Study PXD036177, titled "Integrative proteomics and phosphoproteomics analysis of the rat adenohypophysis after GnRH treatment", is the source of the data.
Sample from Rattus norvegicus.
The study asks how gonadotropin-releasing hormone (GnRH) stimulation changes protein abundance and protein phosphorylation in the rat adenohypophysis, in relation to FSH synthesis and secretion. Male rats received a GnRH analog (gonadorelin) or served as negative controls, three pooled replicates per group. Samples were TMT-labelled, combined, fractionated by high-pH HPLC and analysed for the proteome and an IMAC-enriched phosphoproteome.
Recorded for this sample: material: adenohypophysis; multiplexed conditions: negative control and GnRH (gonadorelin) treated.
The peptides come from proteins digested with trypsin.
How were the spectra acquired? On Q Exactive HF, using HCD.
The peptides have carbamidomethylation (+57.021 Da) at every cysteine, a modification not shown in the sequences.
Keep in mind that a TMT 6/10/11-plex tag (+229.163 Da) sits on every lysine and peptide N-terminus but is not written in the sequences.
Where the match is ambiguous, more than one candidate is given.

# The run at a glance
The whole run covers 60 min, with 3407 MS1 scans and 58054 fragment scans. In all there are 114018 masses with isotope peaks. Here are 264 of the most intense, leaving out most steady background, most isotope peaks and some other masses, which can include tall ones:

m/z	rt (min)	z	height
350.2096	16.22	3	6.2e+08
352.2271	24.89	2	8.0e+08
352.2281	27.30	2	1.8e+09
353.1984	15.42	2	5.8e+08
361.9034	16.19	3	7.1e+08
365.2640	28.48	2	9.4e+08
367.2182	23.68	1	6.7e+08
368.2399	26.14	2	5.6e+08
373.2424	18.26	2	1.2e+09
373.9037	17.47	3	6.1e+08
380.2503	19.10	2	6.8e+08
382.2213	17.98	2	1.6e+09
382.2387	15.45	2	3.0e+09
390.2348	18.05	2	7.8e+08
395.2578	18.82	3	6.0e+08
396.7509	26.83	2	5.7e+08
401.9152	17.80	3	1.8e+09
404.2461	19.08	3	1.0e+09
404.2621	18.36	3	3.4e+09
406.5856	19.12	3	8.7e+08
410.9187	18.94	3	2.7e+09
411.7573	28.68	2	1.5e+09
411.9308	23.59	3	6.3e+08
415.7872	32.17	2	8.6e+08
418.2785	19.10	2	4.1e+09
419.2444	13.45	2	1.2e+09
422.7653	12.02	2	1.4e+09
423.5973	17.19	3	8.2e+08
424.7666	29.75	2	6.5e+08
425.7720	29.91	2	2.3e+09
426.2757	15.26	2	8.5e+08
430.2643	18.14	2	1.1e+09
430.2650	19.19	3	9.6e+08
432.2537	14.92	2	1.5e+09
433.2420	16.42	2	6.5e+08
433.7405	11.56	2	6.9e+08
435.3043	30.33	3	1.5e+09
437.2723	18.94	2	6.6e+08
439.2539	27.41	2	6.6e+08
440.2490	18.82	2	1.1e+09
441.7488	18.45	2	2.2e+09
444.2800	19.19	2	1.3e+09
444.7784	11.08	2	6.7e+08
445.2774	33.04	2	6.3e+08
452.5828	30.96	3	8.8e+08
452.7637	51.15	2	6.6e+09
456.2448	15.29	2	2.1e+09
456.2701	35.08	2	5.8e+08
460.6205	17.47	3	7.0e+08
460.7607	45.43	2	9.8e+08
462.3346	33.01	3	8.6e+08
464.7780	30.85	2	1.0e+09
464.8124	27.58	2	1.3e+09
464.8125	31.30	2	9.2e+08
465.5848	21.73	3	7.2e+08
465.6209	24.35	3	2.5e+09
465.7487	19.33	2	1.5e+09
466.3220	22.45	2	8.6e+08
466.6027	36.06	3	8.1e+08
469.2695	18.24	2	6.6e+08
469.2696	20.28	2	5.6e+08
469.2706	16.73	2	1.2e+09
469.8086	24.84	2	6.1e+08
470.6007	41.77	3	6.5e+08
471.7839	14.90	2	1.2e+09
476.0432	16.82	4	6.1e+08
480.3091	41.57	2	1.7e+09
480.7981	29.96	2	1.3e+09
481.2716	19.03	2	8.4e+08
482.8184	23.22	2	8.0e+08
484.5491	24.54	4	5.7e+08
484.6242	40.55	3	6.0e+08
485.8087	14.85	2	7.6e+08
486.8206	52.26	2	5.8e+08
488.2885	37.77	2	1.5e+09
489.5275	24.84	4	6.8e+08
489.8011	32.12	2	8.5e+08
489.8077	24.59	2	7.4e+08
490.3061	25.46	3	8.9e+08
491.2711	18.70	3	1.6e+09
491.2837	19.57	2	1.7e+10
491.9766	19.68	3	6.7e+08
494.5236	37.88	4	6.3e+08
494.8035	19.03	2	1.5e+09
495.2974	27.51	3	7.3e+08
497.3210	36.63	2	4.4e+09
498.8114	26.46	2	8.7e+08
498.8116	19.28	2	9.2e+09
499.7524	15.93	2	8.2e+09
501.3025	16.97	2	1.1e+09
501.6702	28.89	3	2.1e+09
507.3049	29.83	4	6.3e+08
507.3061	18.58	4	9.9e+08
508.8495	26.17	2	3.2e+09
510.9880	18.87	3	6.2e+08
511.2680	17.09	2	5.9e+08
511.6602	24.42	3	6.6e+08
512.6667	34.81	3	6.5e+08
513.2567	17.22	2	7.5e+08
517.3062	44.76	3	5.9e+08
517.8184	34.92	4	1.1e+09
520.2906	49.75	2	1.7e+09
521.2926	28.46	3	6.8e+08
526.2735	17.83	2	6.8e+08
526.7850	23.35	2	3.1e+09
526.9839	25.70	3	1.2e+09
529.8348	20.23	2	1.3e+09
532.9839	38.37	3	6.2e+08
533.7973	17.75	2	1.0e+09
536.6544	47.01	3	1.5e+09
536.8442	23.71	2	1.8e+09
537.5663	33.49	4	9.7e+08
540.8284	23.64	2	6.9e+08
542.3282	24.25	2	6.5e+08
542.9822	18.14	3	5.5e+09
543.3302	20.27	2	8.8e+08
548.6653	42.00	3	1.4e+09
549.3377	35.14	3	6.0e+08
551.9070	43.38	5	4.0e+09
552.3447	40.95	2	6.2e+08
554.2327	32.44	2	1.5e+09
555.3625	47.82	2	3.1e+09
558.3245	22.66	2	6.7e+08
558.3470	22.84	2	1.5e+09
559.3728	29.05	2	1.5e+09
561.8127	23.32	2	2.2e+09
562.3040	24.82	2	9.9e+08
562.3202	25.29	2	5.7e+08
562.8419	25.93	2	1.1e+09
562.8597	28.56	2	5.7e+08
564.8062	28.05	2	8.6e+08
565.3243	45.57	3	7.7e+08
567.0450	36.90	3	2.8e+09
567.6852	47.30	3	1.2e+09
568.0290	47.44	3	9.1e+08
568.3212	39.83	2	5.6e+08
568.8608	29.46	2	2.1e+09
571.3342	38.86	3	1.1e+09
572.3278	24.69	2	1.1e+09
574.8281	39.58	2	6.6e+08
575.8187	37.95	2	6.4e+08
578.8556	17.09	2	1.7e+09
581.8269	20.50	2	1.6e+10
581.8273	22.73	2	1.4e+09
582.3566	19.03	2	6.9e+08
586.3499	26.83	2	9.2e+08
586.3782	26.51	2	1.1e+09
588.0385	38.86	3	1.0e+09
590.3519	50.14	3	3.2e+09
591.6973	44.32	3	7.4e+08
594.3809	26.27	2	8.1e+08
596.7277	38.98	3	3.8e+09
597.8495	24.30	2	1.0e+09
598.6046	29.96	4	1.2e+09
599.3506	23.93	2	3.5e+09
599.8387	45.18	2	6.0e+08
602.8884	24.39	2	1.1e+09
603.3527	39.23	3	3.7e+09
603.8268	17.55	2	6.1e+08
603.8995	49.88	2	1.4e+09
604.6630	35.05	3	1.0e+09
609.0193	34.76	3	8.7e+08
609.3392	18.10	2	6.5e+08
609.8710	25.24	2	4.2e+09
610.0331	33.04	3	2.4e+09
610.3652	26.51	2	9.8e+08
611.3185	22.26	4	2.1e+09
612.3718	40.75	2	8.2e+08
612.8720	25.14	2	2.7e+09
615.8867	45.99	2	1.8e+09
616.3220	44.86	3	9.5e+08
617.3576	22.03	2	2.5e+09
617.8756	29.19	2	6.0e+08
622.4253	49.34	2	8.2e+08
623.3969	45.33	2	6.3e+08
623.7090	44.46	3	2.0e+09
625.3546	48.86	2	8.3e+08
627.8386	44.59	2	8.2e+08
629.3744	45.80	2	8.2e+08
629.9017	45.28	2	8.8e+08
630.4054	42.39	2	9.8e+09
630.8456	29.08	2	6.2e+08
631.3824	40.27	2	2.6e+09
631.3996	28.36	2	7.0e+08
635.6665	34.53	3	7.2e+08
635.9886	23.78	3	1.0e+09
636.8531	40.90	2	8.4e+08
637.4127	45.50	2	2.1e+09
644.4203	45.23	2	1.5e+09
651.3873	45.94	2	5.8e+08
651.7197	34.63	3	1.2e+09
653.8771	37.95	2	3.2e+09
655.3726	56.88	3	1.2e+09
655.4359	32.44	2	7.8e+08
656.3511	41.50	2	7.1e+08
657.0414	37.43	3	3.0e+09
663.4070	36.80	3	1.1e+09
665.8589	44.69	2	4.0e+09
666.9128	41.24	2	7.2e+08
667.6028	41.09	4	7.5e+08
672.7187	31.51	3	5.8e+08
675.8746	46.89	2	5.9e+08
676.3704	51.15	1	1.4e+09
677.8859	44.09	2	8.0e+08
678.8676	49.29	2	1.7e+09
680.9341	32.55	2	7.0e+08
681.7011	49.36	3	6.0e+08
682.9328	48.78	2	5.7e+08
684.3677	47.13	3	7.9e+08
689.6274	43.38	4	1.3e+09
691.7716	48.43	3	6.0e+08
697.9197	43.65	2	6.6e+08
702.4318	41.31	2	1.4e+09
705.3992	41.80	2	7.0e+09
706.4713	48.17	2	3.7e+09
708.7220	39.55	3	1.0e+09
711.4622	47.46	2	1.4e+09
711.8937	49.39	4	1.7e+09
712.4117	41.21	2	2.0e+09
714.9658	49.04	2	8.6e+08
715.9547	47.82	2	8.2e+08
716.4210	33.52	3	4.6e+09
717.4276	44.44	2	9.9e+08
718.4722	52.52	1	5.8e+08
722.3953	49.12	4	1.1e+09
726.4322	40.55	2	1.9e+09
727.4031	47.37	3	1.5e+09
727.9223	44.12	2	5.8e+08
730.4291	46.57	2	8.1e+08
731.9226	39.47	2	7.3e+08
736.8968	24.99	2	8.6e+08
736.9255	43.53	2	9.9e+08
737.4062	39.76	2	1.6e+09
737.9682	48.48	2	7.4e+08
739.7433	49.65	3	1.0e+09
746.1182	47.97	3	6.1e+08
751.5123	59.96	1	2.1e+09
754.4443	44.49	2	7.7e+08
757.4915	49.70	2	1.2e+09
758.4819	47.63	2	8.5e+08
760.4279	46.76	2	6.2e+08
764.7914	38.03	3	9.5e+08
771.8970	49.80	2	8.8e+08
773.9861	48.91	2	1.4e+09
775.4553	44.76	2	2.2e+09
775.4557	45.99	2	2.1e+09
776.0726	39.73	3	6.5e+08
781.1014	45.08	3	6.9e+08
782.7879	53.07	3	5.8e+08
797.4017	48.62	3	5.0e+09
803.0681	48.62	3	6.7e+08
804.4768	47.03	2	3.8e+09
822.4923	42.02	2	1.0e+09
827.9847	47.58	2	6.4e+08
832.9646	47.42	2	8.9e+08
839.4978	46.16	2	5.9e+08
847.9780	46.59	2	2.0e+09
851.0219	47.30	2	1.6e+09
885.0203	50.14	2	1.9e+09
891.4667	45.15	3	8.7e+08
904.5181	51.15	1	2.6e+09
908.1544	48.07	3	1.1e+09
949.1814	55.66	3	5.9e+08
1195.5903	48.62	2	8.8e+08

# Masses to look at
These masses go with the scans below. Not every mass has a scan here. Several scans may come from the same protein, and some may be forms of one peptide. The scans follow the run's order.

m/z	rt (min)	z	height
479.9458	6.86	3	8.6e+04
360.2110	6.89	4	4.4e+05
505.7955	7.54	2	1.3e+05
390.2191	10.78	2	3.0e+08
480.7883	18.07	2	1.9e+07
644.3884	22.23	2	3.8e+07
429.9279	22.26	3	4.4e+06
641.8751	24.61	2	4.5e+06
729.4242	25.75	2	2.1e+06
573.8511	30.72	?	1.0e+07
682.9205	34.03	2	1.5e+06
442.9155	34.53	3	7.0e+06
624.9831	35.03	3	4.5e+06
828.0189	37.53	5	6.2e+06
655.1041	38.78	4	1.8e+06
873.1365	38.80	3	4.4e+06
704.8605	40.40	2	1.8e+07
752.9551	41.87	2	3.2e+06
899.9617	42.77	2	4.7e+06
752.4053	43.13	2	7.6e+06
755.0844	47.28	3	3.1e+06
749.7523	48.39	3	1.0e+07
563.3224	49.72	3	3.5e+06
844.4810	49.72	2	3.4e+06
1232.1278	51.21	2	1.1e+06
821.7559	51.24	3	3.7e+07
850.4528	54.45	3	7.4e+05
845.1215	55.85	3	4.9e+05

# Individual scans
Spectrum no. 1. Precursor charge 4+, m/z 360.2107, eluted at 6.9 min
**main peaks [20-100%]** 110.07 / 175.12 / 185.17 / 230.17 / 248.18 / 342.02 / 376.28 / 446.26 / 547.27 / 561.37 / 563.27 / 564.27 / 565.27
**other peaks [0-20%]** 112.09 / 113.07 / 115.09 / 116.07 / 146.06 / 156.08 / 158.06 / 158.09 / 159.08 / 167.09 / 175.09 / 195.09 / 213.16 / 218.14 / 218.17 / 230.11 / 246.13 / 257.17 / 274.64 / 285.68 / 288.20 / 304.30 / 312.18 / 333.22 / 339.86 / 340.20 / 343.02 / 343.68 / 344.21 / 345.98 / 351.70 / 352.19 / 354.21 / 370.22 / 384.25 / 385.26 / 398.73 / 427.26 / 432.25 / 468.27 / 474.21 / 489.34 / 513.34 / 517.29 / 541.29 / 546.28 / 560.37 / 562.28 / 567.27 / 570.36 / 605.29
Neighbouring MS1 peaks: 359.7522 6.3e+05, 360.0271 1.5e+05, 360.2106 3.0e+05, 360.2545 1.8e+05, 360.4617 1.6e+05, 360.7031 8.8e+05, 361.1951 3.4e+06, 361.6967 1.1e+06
Fragment annotation: 376.28 (y1 +K), 513.34 (y2 +H), 257.17 (y2++), 570.36 (y3 +G), 285.68 (y3++), 354.21 (y4++ +H), 517.29 (b3 +TGE), 110.07 (immonium H), 230.17 (cleaved tag)
Hits:
- TGETIHGHK (95%)

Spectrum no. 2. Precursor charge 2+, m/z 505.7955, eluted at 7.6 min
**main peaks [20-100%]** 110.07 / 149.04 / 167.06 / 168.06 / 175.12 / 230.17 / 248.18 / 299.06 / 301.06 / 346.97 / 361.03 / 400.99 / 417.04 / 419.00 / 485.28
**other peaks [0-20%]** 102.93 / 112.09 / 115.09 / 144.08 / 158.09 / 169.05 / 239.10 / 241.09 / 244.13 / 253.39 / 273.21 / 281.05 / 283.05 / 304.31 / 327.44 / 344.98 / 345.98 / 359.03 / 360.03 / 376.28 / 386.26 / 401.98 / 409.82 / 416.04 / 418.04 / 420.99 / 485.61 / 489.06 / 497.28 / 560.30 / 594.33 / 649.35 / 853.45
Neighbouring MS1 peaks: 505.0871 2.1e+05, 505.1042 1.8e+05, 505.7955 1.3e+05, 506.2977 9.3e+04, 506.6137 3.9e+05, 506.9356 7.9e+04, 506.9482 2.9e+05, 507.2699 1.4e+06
Fragment annotation: none made
Hits: not identified

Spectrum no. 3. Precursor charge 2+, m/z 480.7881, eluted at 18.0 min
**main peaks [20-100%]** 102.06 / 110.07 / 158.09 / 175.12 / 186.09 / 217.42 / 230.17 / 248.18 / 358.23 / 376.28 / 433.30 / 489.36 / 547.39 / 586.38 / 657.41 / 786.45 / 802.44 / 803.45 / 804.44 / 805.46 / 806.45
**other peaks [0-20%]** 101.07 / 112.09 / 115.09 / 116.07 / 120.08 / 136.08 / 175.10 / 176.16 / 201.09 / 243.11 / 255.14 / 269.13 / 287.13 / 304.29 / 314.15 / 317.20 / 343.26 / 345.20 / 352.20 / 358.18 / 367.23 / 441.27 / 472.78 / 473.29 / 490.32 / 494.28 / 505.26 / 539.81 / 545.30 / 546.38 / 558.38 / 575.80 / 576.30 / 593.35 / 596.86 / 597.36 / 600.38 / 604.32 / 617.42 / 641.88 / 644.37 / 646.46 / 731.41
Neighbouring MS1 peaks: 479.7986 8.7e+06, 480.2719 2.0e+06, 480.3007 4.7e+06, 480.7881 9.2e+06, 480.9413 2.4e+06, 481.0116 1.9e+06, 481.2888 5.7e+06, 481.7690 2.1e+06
Fragment annotation: 175.12 (y1 +R), 545.30 (y5), 644.37 (y6 +V), 317.20 (b1 +S), 473.29 (b3 +VG), 586.38 (b4 +L), 657.41 (b5 +A), 786.45 (b6 +E), 158.09 (y1-NH3), 287.13 (y2-NH3), 558.38 (a4), 102.06 (immonium E), 112.09 (immonium R-NH3), 230.17 (cleaved tag)
Hits:
- SVGLAER (98%)

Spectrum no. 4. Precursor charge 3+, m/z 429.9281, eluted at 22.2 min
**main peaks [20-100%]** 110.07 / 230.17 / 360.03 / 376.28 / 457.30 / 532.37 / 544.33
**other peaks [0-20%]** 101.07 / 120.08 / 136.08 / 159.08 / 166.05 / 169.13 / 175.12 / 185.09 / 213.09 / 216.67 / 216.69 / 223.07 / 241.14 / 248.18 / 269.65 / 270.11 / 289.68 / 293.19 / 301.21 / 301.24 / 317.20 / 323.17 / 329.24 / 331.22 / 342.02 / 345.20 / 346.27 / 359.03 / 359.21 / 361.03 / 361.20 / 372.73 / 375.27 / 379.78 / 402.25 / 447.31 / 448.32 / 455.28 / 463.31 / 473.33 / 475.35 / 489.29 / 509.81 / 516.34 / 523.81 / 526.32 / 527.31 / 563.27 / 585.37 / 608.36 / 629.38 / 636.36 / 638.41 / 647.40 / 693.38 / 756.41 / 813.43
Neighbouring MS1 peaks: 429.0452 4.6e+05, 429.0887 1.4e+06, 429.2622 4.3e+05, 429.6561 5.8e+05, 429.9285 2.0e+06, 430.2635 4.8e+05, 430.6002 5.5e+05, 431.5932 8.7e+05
Fragment annotation: 376.28 (y1 +K), 475.35 (y2 +V), 532.37 (y3 +G), 647.40 (y4 +D), 372.73 (y5++ +P), 329.24 (b1 +V), 457.30 (b2 +Q), 544.33 (b3 +S), 756.41 (b5 +PD), 813.43 (b6 +G), 629.38 (y4-H2O), 526.32 (b3-H2O), 301.24 (a1), 516.34 (a3), 185.09 (SP internal), 213.09 (PD internal), 270.11 (PDG internal), 101.07 (immonium Q), 230.17 (cleaved tag)
Hits:
- VQSPDGVK (99%)

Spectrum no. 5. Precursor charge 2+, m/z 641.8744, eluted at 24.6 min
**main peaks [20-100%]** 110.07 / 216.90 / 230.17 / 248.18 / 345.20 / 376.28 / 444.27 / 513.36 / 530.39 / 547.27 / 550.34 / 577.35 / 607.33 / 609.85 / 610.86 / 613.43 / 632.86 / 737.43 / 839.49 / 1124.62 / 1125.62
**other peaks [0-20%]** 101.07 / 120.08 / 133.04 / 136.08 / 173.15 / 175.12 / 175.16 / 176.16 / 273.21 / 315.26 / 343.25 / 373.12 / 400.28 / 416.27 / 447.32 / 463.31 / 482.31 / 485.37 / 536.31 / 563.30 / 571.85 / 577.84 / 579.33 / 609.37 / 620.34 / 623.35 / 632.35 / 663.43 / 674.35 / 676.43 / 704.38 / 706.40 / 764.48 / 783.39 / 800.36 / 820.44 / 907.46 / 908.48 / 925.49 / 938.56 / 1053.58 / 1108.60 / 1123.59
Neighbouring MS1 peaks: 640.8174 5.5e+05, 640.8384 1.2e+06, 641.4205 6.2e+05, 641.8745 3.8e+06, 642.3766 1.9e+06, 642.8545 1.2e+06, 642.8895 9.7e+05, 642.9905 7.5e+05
Fragment annotation: 376.28 (y1 +K), 463.31 (y2 +S), 577.35 (y3 +N), 676.43 (y4 +V), 839.49 (y5 +Y), 938.56 (y6 +V), 345.20 (b1 +D), 444.27 (b2 +V), 607.33 (b3 +Y), 706.40 (b4 +V), 820.44 (b5 +N), 907.46 (b6 +S), 416.27 (a2), 579.33 (a3), 632.86 (parent-H2O++), 136.08 (immonium Y), 230.17 (cleaved tag)
Hits:
- DVYVNSK (99%)

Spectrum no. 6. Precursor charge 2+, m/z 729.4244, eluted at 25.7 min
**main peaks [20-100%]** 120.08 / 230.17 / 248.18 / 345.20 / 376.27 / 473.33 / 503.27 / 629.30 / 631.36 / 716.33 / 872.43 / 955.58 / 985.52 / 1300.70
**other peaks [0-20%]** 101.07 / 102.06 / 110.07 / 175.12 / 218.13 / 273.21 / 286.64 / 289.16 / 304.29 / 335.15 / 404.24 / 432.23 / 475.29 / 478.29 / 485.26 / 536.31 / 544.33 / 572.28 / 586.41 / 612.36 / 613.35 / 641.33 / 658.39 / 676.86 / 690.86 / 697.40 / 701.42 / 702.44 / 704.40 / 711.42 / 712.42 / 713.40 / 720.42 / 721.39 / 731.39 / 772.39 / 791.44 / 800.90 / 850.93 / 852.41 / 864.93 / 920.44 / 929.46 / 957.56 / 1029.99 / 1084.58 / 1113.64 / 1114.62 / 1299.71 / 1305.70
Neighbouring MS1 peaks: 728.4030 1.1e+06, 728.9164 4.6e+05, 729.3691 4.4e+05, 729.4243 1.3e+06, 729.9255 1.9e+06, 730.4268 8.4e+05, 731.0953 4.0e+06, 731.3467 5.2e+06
Fragment annotation: 376.27 (y1 +K), 473.33 (y2 +P), 586.41 (y3 +L), 955.58 (y8), 478.29 (y8++), 345.20 (b1 +D), 432.23 (b2 +S), 503.27 (b3 +A), 872.43 (b8), 985.52 (b9 +L), 404.24 (a2), 720.42 (parent-H2O++), 230.17 (cleaved tag)
Hits:
- DSAPGSGALPK (99%)

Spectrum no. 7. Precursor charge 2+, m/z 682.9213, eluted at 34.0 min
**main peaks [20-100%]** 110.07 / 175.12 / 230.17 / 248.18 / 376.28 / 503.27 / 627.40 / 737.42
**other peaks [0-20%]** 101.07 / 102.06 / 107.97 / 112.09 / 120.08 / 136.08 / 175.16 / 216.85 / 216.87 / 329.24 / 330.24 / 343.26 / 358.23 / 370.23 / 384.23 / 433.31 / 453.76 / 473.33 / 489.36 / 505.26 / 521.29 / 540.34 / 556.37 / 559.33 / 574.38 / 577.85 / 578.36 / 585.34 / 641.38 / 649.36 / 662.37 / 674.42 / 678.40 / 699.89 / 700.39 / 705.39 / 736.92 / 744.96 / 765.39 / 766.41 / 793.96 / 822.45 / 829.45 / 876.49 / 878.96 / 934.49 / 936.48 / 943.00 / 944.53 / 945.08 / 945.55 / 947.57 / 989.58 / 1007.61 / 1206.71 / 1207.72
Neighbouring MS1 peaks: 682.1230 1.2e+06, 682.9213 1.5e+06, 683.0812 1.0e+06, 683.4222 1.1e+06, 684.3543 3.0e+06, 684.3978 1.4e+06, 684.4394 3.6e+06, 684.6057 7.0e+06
Fragment annotation: 376.28 (y1 +K), 489.36 (y2 +L), 1007.61 (y6), 358.23 (b1 +Q), 521.29 (b2 +Y), 649.36 (b3 +Q), 876.49 (b5 +NI), 989.58 (b6 +L), 330.24 (a1), 101.07 (immonium Q), 136.08 (immonium Y), 230.17 (cleaved tag)
Hits:
- QYQNILK (98%)

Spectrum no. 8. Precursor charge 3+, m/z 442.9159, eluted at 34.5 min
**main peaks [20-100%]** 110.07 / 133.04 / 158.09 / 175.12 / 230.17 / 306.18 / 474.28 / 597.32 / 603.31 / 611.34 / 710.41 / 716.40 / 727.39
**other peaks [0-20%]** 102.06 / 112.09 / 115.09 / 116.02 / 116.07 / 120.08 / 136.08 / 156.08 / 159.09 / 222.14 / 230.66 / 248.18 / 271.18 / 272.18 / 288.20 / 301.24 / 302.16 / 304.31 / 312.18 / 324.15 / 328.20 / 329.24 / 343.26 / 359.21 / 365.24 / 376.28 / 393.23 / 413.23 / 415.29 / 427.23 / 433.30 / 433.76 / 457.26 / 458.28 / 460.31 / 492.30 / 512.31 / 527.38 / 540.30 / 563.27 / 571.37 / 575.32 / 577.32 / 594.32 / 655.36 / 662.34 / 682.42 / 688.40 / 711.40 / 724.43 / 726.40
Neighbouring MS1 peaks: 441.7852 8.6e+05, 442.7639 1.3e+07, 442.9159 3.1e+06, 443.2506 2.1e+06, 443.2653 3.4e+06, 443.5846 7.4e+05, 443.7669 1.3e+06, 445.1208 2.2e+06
Fragment annotation: 175.12 (y1 +R), 288.20 (y2 +I), 474.28 (y3 +W), 611.34 (y4 +H), 306.18 (y4++), 724.43 (y5 +L), 329.24 (b1 +V), 603.31 (b3 +NC), 716.40 (b4 +L), 427.23 (b5++ +H), 158.09 (y1-NH3), 271.18 (y2-NH3), 457.26 (y3-NH3), 301.24 (a1), 415.29 (a2), 575.32 (a3), 688.40 (a4), 324.15 (HW internal), 110.07 (immonium H), 112.09 (immonium R-NH3), 133.04 (immonium C(cam)), 159.09 (immonium W), 230.17 (cleaved tag)
Hits:
- VNCLHWIR (99%)

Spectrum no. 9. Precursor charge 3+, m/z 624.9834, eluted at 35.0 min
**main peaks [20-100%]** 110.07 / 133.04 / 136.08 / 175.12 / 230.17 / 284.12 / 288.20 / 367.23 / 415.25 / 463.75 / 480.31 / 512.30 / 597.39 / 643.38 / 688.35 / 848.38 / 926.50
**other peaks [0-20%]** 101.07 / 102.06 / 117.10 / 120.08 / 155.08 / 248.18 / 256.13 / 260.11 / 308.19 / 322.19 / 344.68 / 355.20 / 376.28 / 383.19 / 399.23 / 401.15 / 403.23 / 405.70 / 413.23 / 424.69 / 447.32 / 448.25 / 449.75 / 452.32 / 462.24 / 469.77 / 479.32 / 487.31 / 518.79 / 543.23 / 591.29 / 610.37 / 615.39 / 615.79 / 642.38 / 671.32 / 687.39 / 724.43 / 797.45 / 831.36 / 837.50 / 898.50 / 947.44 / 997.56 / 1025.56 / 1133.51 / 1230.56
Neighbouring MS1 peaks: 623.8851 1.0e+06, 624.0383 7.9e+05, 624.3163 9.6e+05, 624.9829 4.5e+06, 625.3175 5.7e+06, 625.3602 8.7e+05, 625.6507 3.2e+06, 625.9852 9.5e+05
Fragment annotation: 175.12 (y1 +R), 288.20 (y2 +I), 403.23 (y3 +D), 591.29 (y5 +GM), 688.35 (y6 +P), 344.68 (y6++), 848.38 (y7 +C), 424.69 (y7++), 947.44 (y8 +V), 1133.51 (y10 +GE), 1230.56 (y11 +P), 615.79 (y11++), 367.23 (b1 +H), 480.31 (b2 +L), 643.38 (b3 +Y), 322.19 (b3++), 797.45 (b5 +PG), 399.23 (b5++), 926.50 (b6 +E), 463.75 (b6++), 1025.56 (b7 +V), 671.32 (y6-NH3), 831.36 (y7-NH3), 452.32 (a2), 615.39 (a3), 898.50 (a6), 997.56 (a7), 155.08 (PG internal), 260.11 (VC internal), 284.12 (PGE internal), 383.19 (PGEV internal), 401.15 (PGMD internal), 543.23 (PGEVC internal), 102.06 (immonium E), 110.07 (immonium H), 133.04 (immonium C(cam)), 136.08 (immonium Y), 230.17 (cleaved tag)
Hits:
- HLYPGEVCPGMDIR (99%)

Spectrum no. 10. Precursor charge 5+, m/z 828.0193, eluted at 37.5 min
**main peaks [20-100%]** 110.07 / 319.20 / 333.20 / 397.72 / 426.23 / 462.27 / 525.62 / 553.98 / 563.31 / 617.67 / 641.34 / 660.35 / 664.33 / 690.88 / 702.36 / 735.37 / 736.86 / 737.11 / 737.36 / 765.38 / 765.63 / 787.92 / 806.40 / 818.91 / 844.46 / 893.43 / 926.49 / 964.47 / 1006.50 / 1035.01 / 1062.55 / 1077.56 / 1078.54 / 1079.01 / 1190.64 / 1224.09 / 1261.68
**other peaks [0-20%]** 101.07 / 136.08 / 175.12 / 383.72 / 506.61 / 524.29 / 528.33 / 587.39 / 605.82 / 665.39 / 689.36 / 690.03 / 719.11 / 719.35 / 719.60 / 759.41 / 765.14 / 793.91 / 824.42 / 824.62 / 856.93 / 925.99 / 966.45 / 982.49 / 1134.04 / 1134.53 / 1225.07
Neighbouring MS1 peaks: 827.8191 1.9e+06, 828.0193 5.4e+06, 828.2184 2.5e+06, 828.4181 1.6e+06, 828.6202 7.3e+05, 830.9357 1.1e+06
Fragment annotation: 175.12 (y1 +R), 462.27 (y4 +STV), 664.33 (y6 +SD), 735.37 (y7 +A), 806.40 (y8 +A), 893.43 (y9 +S), 964.47 (y10 +A), 1077.56 (y11 +I), 1190.64 (y12 +L), 1261.68 (y13 +A), 856.93 (y17++), 1006.50 (y20++ +PSD), 1035.01 (y21++ +G), 719.35 (y22+++ +S), 528.33 (b3 +LQG), 665.39 (b4 +H), 333.20 (b4++), 397.72 (b5++ +E), 426.23 (b6++ +G), 524.29 (b8++ +PV), 605.82 (b9++ +Y), 641.34 (b10++ +A), 690.88 (b11++ +V), 759.41 (b12++ +H), 506.61 (b12+++), 787.92 (b13++ +G), 525.62 (b13+++), 844.46 (b14++ +I), 563.31 (b14+++), 925.99 (b15++ +Y), 617.67 (b15+++), 660.35 (b16+++ +Q), 689.36 (b17+++ +S), 1134.04 (y23-NH3++), 101.07 (immonium Q), 110.07 (immonium H), 136.08 (immonium Y), 926.49 (b15++ iso1)
Hits:
- LQGHEGPVYAVHGIYQSGPSDGEQHALIASAASDSTVR picked at isotope +2 (98%)

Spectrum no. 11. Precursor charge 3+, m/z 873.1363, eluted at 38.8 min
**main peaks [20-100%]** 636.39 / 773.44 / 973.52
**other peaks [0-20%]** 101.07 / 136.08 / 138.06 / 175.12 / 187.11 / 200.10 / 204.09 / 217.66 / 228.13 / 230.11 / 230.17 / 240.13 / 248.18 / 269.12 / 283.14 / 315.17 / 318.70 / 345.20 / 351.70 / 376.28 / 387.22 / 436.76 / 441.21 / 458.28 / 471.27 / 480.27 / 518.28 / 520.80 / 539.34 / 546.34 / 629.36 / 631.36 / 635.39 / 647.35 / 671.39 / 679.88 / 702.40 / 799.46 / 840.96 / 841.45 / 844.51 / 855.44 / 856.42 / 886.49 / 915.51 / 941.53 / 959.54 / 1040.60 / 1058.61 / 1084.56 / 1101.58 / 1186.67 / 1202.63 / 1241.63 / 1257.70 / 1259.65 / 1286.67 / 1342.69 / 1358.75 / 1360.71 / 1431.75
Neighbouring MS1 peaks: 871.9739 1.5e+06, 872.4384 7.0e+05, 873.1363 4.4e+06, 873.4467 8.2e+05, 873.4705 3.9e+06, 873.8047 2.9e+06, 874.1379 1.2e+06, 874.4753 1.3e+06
Fragment annotation: 376.28 (y1 +K), 539.34 (y2 +Y), 636.39 (y3 +P), 318.70 (y3++), 799.46 (y4 +Y), 886.49 (y5 +S), 973.52 (y6 +S), 1101.58 (y7 +Q), 1202.63 (y8 +T), 1259.65 (y9 +G), 1360.71 (y10 +T), 1431.75 (y11 +A), 518.28 (b3 +SNS), 631.36 (b4 +I), 702.40 (b5 +A), 773.44 (b6 +A), 959.54 (b8 +VS), 1058.61 (b9 +V), 1186.67 (b10 +Q), 1257.70 (b11 +A), 1358.75 (b12 +T), 1084.56 (y7-NH3), 1241.63 (y9-H2O), 1342.69 (y10-H2O), 941.53 (b8-H2O), 1040.60 (b9-H2O), 187.11 (VS internal), 200.10 (QA internal), 228.13 (VQ internal), 230.11 (TQ internal), 315.17 (NSI internal), 101.07 (immonium Q), 136.08 (immonium Y), 230.17 (cleaved tag)
Hits:
- SNSIAAVSVQATGTQSSYPYK (99%)

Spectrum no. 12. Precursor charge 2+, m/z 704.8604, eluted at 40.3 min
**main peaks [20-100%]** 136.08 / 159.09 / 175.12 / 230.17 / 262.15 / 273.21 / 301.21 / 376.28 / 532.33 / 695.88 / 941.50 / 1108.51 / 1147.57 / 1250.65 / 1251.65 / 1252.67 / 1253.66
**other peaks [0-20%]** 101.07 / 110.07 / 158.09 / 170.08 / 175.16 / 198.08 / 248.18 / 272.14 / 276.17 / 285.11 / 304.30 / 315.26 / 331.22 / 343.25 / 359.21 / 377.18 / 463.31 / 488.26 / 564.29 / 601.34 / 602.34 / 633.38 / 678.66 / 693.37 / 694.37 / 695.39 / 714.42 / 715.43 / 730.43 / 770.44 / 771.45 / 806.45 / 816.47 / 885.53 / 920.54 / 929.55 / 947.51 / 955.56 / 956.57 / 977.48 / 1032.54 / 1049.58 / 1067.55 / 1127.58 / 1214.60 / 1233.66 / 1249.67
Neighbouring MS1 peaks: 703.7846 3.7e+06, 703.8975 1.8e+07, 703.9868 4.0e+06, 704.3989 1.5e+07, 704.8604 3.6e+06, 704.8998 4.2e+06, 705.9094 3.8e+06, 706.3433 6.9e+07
Fragment annotation: 175.12 (y1 +R), 262.15 (y2 +S), 377.18 (y3 +D), 1108.51 (y9), 301.21 (b1 +A), 1032.54 (b7), 1147.57 (b8 +D), 158.09 (y1-NH3), 273.21 (a1), 101.07 (immonium Q), 230.17 (cleaved tag)
Hits:
- APFLQMDDSR (90%)
Apparently also in the isolation window: EELIGIAYNR/2 at m/z 703.90, with 488.26 (b2), 601.34 (b3), 693.37 (y6), 714.42 (b4), 771.45 (b5), 806.45 (y7), 955.56 (b7)

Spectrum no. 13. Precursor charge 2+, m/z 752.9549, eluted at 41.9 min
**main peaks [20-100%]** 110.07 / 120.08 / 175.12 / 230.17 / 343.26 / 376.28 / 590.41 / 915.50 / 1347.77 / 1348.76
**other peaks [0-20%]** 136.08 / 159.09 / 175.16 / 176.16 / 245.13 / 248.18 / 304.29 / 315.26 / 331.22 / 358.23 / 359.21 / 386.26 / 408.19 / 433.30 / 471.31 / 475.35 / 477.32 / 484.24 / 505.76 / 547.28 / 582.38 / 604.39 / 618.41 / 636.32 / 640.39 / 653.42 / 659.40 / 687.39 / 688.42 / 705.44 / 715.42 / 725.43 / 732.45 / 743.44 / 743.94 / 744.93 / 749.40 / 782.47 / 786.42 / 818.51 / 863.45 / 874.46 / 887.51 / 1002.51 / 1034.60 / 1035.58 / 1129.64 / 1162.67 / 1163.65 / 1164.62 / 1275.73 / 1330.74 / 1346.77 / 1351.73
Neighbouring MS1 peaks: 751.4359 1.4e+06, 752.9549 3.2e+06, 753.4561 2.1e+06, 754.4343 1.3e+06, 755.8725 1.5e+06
Fragment annotation: 376.28 (y1 +K), 477.32 (y2 +T), 590.41 (y3 +L), 705.44 (y4 +D), 818.51 (y5 +L), 1034.60 (y7 +SE), 343.26 (b1 +L), 471.31 (b2 +Q), 687.39 (b4 +SE), 915.50 (b6 +LD), 1129.64 (b8 +LT), 688.42 (y4-NH3), 782.47 (b5-H2O), 315.26 (a1), 659.40 (a4), 887.51 (a6), 743.94 (parent-H2O++), 230.17 (cleaved tag)
Hits:
- LQSELDLTK (65%)

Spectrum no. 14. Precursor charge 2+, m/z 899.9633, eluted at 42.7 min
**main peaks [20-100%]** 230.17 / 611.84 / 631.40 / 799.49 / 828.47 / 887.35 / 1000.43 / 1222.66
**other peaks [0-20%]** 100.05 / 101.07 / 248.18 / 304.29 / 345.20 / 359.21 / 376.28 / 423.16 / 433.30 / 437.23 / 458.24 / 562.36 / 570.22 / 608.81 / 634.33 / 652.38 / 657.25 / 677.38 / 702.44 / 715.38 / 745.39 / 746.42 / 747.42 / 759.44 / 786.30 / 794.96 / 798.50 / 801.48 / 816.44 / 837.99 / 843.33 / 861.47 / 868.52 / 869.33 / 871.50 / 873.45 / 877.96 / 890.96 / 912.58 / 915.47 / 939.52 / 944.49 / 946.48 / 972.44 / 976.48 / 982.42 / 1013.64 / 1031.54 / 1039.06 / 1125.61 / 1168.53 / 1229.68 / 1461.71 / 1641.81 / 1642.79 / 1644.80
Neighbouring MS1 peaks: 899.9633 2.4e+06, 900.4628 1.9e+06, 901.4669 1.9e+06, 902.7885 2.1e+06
Fragment annotation: none made
Hits: unknown

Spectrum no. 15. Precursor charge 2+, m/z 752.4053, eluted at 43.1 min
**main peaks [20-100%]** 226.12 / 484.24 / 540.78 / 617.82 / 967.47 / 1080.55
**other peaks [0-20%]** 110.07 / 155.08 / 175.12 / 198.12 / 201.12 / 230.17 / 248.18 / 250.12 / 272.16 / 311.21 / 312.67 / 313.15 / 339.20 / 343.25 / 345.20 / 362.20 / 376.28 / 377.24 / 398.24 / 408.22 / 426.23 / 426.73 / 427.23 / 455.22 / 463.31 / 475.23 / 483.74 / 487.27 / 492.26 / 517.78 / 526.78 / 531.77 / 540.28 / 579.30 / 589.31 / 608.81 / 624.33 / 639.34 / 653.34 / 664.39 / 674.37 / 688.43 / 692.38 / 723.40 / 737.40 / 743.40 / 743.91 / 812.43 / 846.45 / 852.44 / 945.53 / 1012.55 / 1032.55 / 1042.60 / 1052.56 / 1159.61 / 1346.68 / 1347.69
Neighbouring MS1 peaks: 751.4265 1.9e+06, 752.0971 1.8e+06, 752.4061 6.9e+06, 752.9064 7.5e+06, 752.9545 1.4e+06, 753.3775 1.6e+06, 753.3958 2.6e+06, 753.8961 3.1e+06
Fragment annotation: 175.12 (y1 +R), 812.43 (y8), 1012.55 (y10 +SI), 1159.61 (y11 +F), 345.20 (b1 +D), 492.26 (b2 +F), 579.30 (b3 +S), 692.38 (b4 +I), 846.45 (b6 +PG), 945.53 (b7 +V), 1032.55 (b8 +S), 455.22 (y4-NH3), 674.37 (b4-H2O), 664.39 (a4), 743.40 (parent-H2O++), 230.17 (cleaved tag), 743.91 (parent-H2O++ iso1)
Hits:
- DFSIPGVSPAER (99%)

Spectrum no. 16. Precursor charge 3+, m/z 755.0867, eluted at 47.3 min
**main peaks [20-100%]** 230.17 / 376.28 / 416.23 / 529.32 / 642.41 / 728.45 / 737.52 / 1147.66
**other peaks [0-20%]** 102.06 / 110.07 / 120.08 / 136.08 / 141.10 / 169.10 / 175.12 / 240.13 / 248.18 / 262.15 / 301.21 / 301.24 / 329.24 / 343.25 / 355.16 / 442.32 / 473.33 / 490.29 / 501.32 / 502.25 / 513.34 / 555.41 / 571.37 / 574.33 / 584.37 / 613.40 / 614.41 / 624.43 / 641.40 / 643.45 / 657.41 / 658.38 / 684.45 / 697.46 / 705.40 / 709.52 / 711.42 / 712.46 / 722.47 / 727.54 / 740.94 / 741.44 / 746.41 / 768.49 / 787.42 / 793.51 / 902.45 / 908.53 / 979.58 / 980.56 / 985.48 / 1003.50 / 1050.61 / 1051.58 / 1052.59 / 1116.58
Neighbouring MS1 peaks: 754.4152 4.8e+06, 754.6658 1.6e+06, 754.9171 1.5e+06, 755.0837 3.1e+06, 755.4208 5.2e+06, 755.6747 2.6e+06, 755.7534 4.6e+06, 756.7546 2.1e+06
Fragment annotation: 175.12 (y1 +R), 722.47 (y6), 793.51 (y7 +A), 908.53 (y8 +D), 979.58 (y9 +A), 1050.61 (y10 +A), 1147.66 (y11 +P), 574.33 (y11++), 490.29 (b2 +M(+15.99)L), 658.38 (b4 +PA), 787.42 (b5 +E), 902.45 (b6 +D), 1003.50 (b7 +T), 1116.58 (b8 +L), 985.48 (b7-H2O), 1052.59 (b8-CH4SO), 102.06 (immonium E), 110.07 (immonium H), 230.17 (cleaved tag)
Hits:
- M(+15.99)LPAEDTLPAADAALILHR (99%)

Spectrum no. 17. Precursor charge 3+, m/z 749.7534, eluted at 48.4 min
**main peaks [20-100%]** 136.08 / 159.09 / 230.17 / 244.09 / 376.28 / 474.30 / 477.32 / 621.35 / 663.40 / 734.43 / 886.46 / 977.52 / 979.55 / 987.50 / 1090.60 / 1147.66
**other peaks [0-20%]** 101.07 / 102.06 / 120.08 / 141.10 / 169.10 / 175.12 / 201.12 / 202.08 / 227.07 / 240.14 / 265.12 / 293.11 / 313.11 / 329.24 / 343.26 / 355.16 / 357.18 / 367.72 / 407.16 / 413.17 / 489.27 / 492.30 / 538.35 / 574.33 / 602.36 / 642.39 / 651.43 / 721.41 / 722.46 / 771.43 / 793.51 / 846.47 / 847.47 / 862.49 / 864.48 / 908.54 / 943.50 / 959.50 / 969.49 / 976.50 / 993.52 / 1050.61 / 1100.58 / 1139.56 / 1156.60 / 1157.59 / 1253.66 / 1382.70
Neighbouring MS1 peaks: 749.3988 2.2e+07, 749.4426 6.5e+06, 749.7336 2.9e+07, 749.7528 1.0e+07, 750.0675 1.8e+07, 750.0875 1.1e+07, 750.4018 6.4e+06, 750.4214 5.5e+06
Compared with scan 16, the neutral mass is about 16.00 Da lighter. Recurring here: scan 16's y1, y7, y8, y10, y11 and y11++. Shifted by that mass: that scan's b2 to 474.30, b4 to 642.39, b5 to 771.43, b6 to 886.46, b7 to 987.50.
Fragment annotation: 175.12 (y1 +R), 538.35 (y4 +ILH), 651.43 (y5 +L), 793.51 (y7 +AA), 908.54 (y8 +D), 1050.61 (y10 +AA), 1147.66 (y11 +P), 574.33 (y11++), 474.30 (b2 +ML), 642.39 (b4 +PA), 771.43 (b5 +E), 886.46 (b6 +D), 987.50 (b7 +T), 1100.58 (b8 +L), 969.49 (b7-H2O), 240.14 (PAA internal), 355.16 (PAAD internal), 413.17 (PAED internal), 102.06 (immonium E), 230.17 (cleaved tag)
Hits:
- MLPAEDTLPAADAALILHR (99%)

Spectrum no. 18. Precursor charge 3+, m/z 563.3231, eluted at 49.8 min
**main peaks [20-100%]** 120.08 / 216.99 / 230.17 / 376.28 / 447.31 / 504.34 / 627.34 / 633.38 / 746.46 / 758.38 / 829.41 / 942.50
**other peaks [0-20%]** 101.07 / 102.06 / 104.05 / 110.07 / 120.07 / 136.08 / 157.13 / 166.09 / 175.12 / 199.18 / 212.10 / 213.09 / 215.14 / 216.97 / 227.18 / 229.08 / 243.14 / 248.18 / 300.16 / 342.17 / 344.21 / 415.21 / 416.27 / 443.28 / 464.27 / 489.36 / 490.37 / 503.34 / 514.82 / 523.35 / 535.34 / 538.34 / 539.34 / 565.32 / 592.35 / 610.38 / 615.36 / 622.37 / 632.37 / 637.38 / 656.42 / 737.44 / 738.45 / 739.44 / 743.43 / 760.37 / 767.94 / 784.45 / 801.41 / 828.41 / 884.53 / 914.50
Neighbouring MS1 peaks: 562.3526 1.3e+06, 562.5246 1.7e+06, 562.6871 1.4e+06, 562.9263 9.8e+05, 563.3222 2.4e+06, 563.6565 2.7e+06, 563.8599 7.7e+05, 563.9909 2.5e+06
Fragment annotation: 376.28 (y1 +K), 447.31 (y2 +A), 504.34 (y3 +G), 633.38 (y4 +E), 746.46 (y5 +I), 464.27 (b2 +FS), 627.34 (b3 +Y), 758.38 (b4 +M), 829.41 (b5 +A), 942.50 (b6 +I), 615.36 (y4-H2O), 914.50 (a6), 199.18 (II-CO internal), 215.14 (IE-CO internal), 227.18 (II internal), 243.14 (IE internal), 300.16 (IEG internal), 102.06 (immonium E), 104.05 (immonium M), 120.08 (immonium F), 136.08 (immonium Y), 230.17 (cleaved tag)
Hits:
- FSYMAIIEGAK (99%)

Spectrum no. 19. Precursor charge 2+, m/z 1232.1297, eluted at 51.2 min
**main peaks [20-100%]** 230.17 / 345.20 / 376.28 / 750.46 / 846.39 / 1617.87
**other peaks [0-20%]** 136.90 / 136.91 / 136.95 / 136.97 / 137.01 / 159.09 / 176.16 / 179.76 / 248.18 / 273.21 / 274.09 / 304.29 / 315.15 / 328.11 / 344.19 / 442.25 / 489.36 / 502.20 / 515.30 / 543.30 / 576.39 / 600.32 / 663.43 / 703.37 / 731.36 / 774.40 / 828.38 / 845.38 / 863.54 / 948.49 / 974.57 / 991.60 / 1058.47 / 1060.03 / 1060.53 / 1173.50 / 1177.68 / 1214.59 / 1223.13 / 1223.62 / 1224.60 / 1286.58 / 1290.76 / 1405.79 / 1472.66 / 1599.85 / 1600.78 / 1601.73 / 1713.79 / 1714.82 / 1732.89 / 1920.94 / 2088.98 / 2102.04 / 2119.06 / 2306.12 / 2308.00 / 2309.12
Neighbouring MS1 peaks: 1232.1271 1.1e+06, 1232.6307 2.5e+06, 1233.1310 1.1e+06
Fragment annotation: 376.28 (y1 +K), 489.36 (y2 +L), 576.39 (y3 +S), 663.43 (y4 +S), 750.46 (y5 +S), 863.54 (y6 +L), 991.60 (y7 +Q), 1177.68 (y8 +W), 1290.76 (y9 +I), 1405.79 (y10 +D), 1617.87 (y12 +PD), 1732.89 (y13 +D), 2119.06 (y17), 1060.03 (y17++), 345.20 (b1 +D), 442.25 (b2 +P), 543.30 (b3 +T), 600.32 (b4 +G), 731.36 (b5 +M), 846.39 (b6 +D), 1058.47 (b8 +PD), 1173.50 (b9 +D), 1286.58 (b10 +I), 1472.66 (b11 +W), 974.57 (y7-NH3), 1599.85 (y12-H2O), 2102.04 (y17-NH3), 828.38 (b6-H2O), 515.30 (a3), 703.37 (a5), 1223.13 (parent-H2O++), 1223.62 (parent-NH3++), 315.15 (WQ internal), 328.11 (DPD internal), 502.20 (PTGMD internal), 159.09 (immonium W), 230.17 (cleaved tag), 1060.53 (y17++ iso1)
Hits:
- DPTGMDPDDIWQLSSSLK (99%)

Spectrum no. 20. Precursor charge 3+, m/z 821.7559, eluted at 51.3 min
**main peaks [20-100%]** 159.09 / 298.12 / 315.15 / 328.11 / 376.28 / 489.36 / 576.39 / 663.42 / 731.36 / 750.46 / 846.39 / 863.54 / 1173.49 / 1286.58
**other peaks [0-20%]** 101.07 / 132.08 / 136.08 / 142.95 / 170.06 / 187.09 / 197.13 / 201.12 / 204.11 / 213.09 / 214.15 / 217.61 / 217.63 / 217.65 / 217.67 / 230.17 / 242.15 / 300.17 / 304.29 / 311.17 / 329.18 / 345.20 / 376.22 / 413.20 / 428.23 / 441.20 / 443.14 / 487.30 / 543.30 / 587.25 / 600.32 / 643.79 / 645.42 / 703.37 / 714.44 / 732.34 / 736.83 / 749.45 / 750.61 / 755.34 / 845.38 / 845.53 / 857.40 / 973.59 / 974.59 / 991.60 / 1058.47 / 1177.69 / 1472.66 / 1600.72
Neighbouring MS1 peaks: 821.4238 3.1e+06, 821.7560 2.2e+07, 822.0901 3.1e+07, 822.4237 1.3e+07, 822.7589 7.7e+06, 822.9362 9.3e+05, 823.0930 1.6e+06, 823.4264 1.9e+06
Same neutral mass as scan 19, at another charge and at about the same time. The peaks in common include scan 19's y1, y2, y3, y4, y5, y6, y7 and y8.
Fragment annotation: 376.28 (y1 +K), 489.36 (y2 +L), 576.39 (y3 +S), 663.42 (y4 +S), 750.46 (y5 +S), 863.54 (y6 +L), 991.60 (y7 +Q), 1177.69 (y8 +W), 345.20 (b1 +D), 543.30 (b3 +PT), 600.32 (b4 +G), 731.36 (b5 +M), 846.39 (b6 +D), 1058.47 (b8 +PD), 1173.49 (b9 +D), 1286.58 (b10 +I), 1472.66 (b11 +W), 1600.72 (b12 +Q), 645.42 (y4-H2O), 845.53 (y6-H2O), 973.59 (y7-H2O), 487.30 (y7-H2O++), 703.37 (a5), 201.12 (LS internal), 213.09 (DP internal), 214.15 (QL-CO internal), 242.15 (QL internal), 300.17 (IW internal), 311.17 (QLS-H2O internal), 315.15 (WQ internal), 328.11 (DPD internal), 329.18 (QLS internal), 428.23 (IWQ internal), 441.20 (PDDI internal), 443.14 (DPDD internal), 755.34 (PDDIWQ internal), 101.07 (immonium Q), 159.09 (immonium W), 230.17 (cleaved tag)
Hits:
- DPTGMDPDDIWQLSSSLK (99%)

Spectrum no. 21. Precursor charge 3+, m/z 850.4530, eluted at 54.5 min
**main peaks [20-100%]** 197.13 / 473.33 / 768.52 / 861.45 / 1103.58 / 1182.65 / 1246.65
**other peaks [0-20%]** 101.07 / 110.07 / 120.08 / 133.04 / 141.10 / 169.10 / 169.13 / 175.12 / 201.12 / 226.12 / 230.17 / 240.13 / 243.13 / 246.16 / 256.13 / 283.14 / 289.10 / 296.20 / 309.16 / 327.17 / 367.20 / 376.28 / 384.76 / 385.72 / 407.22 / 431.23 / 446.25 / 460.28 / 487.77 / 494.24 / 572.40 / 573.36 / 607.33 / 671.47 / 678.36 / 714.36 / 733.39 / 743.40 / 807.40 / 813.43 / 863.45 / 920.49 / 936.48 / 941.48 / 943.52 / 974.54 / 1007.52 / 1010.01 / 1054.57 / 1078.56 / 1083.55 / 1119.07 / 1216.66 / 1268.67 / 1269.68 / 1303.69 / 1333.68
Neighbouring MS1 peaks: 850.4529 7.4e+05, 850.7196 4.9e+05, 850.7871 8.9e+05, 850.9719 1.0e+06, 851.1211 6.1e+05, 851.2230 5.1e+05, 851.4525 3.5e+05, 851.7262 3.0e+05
Fragment annotation: 175.12 (y1 +R), 246.16 (y2 +A), 494.24 (y4 +TM(+15.99)), 607.33 (y5 +L), 678.36 (y6 +A), 807.40 (y7 +E), 920.49 (y8 +L), 1007.52 (y9 +S), 1078.56 (y10 +A), 1246.65 (y12 +PA), 1333.68 (y13 +S), 460.28 (b2 +VM), 573.36 (b3 +I), 733.39 (b4 +C), 861.45 (b5 +Q), 974.54 (b6 +L), 1103.58 (b7 +E), 1216.66 (b8 +I), 1303.69 (b9 +S), 743.40 (y7-CH4SO), 943.52 (y9-CH4SO), 1182.65 (y12-CH4SO), 1269.68 (y13-CH4SO), 240.13 (PAA internal), 256.13 (SPA internal), 327.17 (SPAA internal), 101.07 (immonium Q), 133.04 (immonium C(cam)), 230.17 (cleaved tag)
Hits:
- VMICQLEISPAASLEALTM(+15.99)AR (99%)

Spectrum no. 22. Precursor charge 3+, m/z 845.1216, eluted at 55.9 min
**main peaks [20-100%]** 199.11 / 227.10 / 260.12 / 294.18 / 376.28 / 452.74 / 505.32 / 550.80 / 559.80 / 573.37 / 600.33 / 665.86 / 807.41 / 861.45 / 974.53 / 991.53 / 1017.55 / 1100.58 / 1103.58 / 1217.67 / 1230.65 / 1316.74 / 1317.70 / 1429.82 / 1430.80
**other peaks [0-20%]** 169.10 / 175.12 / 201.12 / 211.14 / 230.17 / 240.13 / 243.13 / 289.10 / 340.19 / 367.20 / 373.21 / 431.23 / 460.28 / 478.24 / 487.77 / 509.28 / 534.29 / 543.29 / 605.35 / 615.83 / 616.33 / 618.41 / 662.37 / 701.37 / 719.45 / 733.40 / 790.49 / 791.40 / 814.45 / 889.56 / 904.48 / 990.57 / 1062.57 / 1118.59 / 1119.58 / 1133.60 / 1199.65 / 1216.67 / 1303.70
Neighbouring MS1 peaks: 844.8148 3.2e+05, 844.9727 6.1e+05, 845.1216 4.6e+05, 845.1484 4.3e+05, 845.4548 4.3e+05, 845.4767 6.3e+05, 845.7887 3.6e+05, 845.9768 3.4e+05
Relative to scan 21, this peptide measures about 15.99 Da lighter. The peaks in common include scan 21's b3, b4, b5, b6, b7, b8, b9 and y1. Moved by the same mass: scan 21's y4 to 478.24, y6 to 662.37, y9 to 991.53, y10 to 1062.57, y12 to 1230.65.
Fragment annotation: 175.12 (y1 +R), 478.24 (y4 +TMA), 662.37 (y6 +AL), 991.53 (y9 +SLE), 1062.57 (y10 +A), 1133.60 (y11 +A), 1230.65 (y12 +P), 615.83 (y12++), 1317.70 (y13 +S), 460.28 (b2 +VM), 573.37 (b3 +I), 733.40 (b4 +C), 861.45 (b5 +Q), 974.53 (b6 +L), 1103.58 (b7 +E), 1216.67 (b8 +I), 1303.70 (b9 +S), 1199.65 (b8-NH3), 240.13 (PAA internal), 230.17 (cleaved tag), 616.33 (y12++ iso1)
Hits:
- VMICQLEISPAASLEALTMAR (99%)

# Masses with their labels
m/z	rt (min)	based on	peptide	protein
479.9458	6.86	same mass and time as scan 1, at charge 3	TGETIHGHK	Rbks
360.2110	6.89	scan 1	TGETIHGHK	Rbks
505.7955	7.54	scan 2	unlabelled	-
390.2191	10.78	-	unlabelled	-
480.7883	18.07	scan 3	SVGLAER	Acad11
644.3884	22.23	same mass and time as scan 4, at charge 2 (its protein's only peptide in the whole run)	VQSPDGVK	Nploc4 (rests on one peptide)
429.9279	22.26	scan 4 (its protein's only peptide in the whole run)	VQSPDGVK	Nploc4 (rests on one peptide)
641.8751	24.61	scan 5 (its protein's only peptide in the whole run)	DVYVNSK	Ndufaf4 (rests on one peptide)
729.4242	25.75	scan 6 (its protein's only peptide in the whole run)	DSAPGSGALPK	Scaf1 (rests on one peptide)
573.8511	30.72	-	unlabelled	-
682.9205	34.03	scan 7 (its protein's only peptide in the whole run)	QYQNILK	Plekhm3 (rests on one peptide)
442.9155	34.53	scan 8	VNCLHWIR	Elp2
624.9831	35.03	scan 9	HLYPGEVCPGMDIR	Insr
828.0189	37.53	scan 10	LQGHEGPVYAVHGIYQSGPSDGEQHALIASAASDSTVR picked at isotope +2	Elp2
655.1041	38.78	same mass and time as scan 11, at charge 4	SNSIAAVSVQATGTQSSYPYK	Rbks
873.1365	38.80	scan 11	SNSIAAVSVQATGTQSSYPYK	Rbks
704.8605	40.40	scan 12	APFLQMDDSR	Man2a2
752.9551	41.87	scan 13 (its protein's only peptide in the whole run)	LQSELDLTK (uncertain)	Fam184a, if the peptide is right (rests on one peptide)
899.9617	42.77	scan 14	unlabelled	-
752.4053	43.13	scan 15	DFSIPGVSPAER	Acad11
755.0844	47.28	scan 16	M(+15.99)LPAEDTLPAADAALILHR	Man2a2
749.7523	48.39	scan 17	MLPAEDTLPAADAALILHR	Man2a2
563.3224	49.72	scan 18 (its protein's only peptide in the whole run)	FSYMAIIEGAK	Ptpn2 (rests on one peptide)
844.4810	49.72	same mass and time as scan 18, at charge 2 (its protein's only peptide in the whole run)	FSYMAIIEGAK	Ptpn2 (rests on one peptide)
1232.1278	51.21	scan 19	DPTGMDPDDIWQLSSSLK	Spcs2
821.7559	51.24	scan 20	DPTGMDPDDIWQLSSSLK	Spcs2
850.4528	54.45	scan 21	VMICQLEISPAASLEALTM(+15.99)AR	Rbks
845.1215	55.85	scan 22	VMICQLEISPAASLEALTMAR	Rbks

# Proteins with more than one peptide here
- Scans 1, 11, 21 and 22: 3 peptides of Ribokinase (Rbks, A6HA35). These scans cover residues 39-47, 149-169 and 295-315 of its 323 residues.
- Scans 3 and 15: 2 peptides of Acyl-CoA dehydrogenase family member 11 (Acad11, B3DMA2). These scans cover residues 129-140 and 638-644 of its 779 residues.
- Scans 8 and 10: 2 peptides of Elongator complex protein 2 (Elp2, Q496Z0). These scans cover residues 61-68 and 103-140 of its 821 residues.
- Scans 12, 16 and 17: 2 peptides of Alpha-mannosidase (Man2a2, A0A0G2JWG1). These scans cover residues 620-629 and 1085-1103 of its 1175 residues.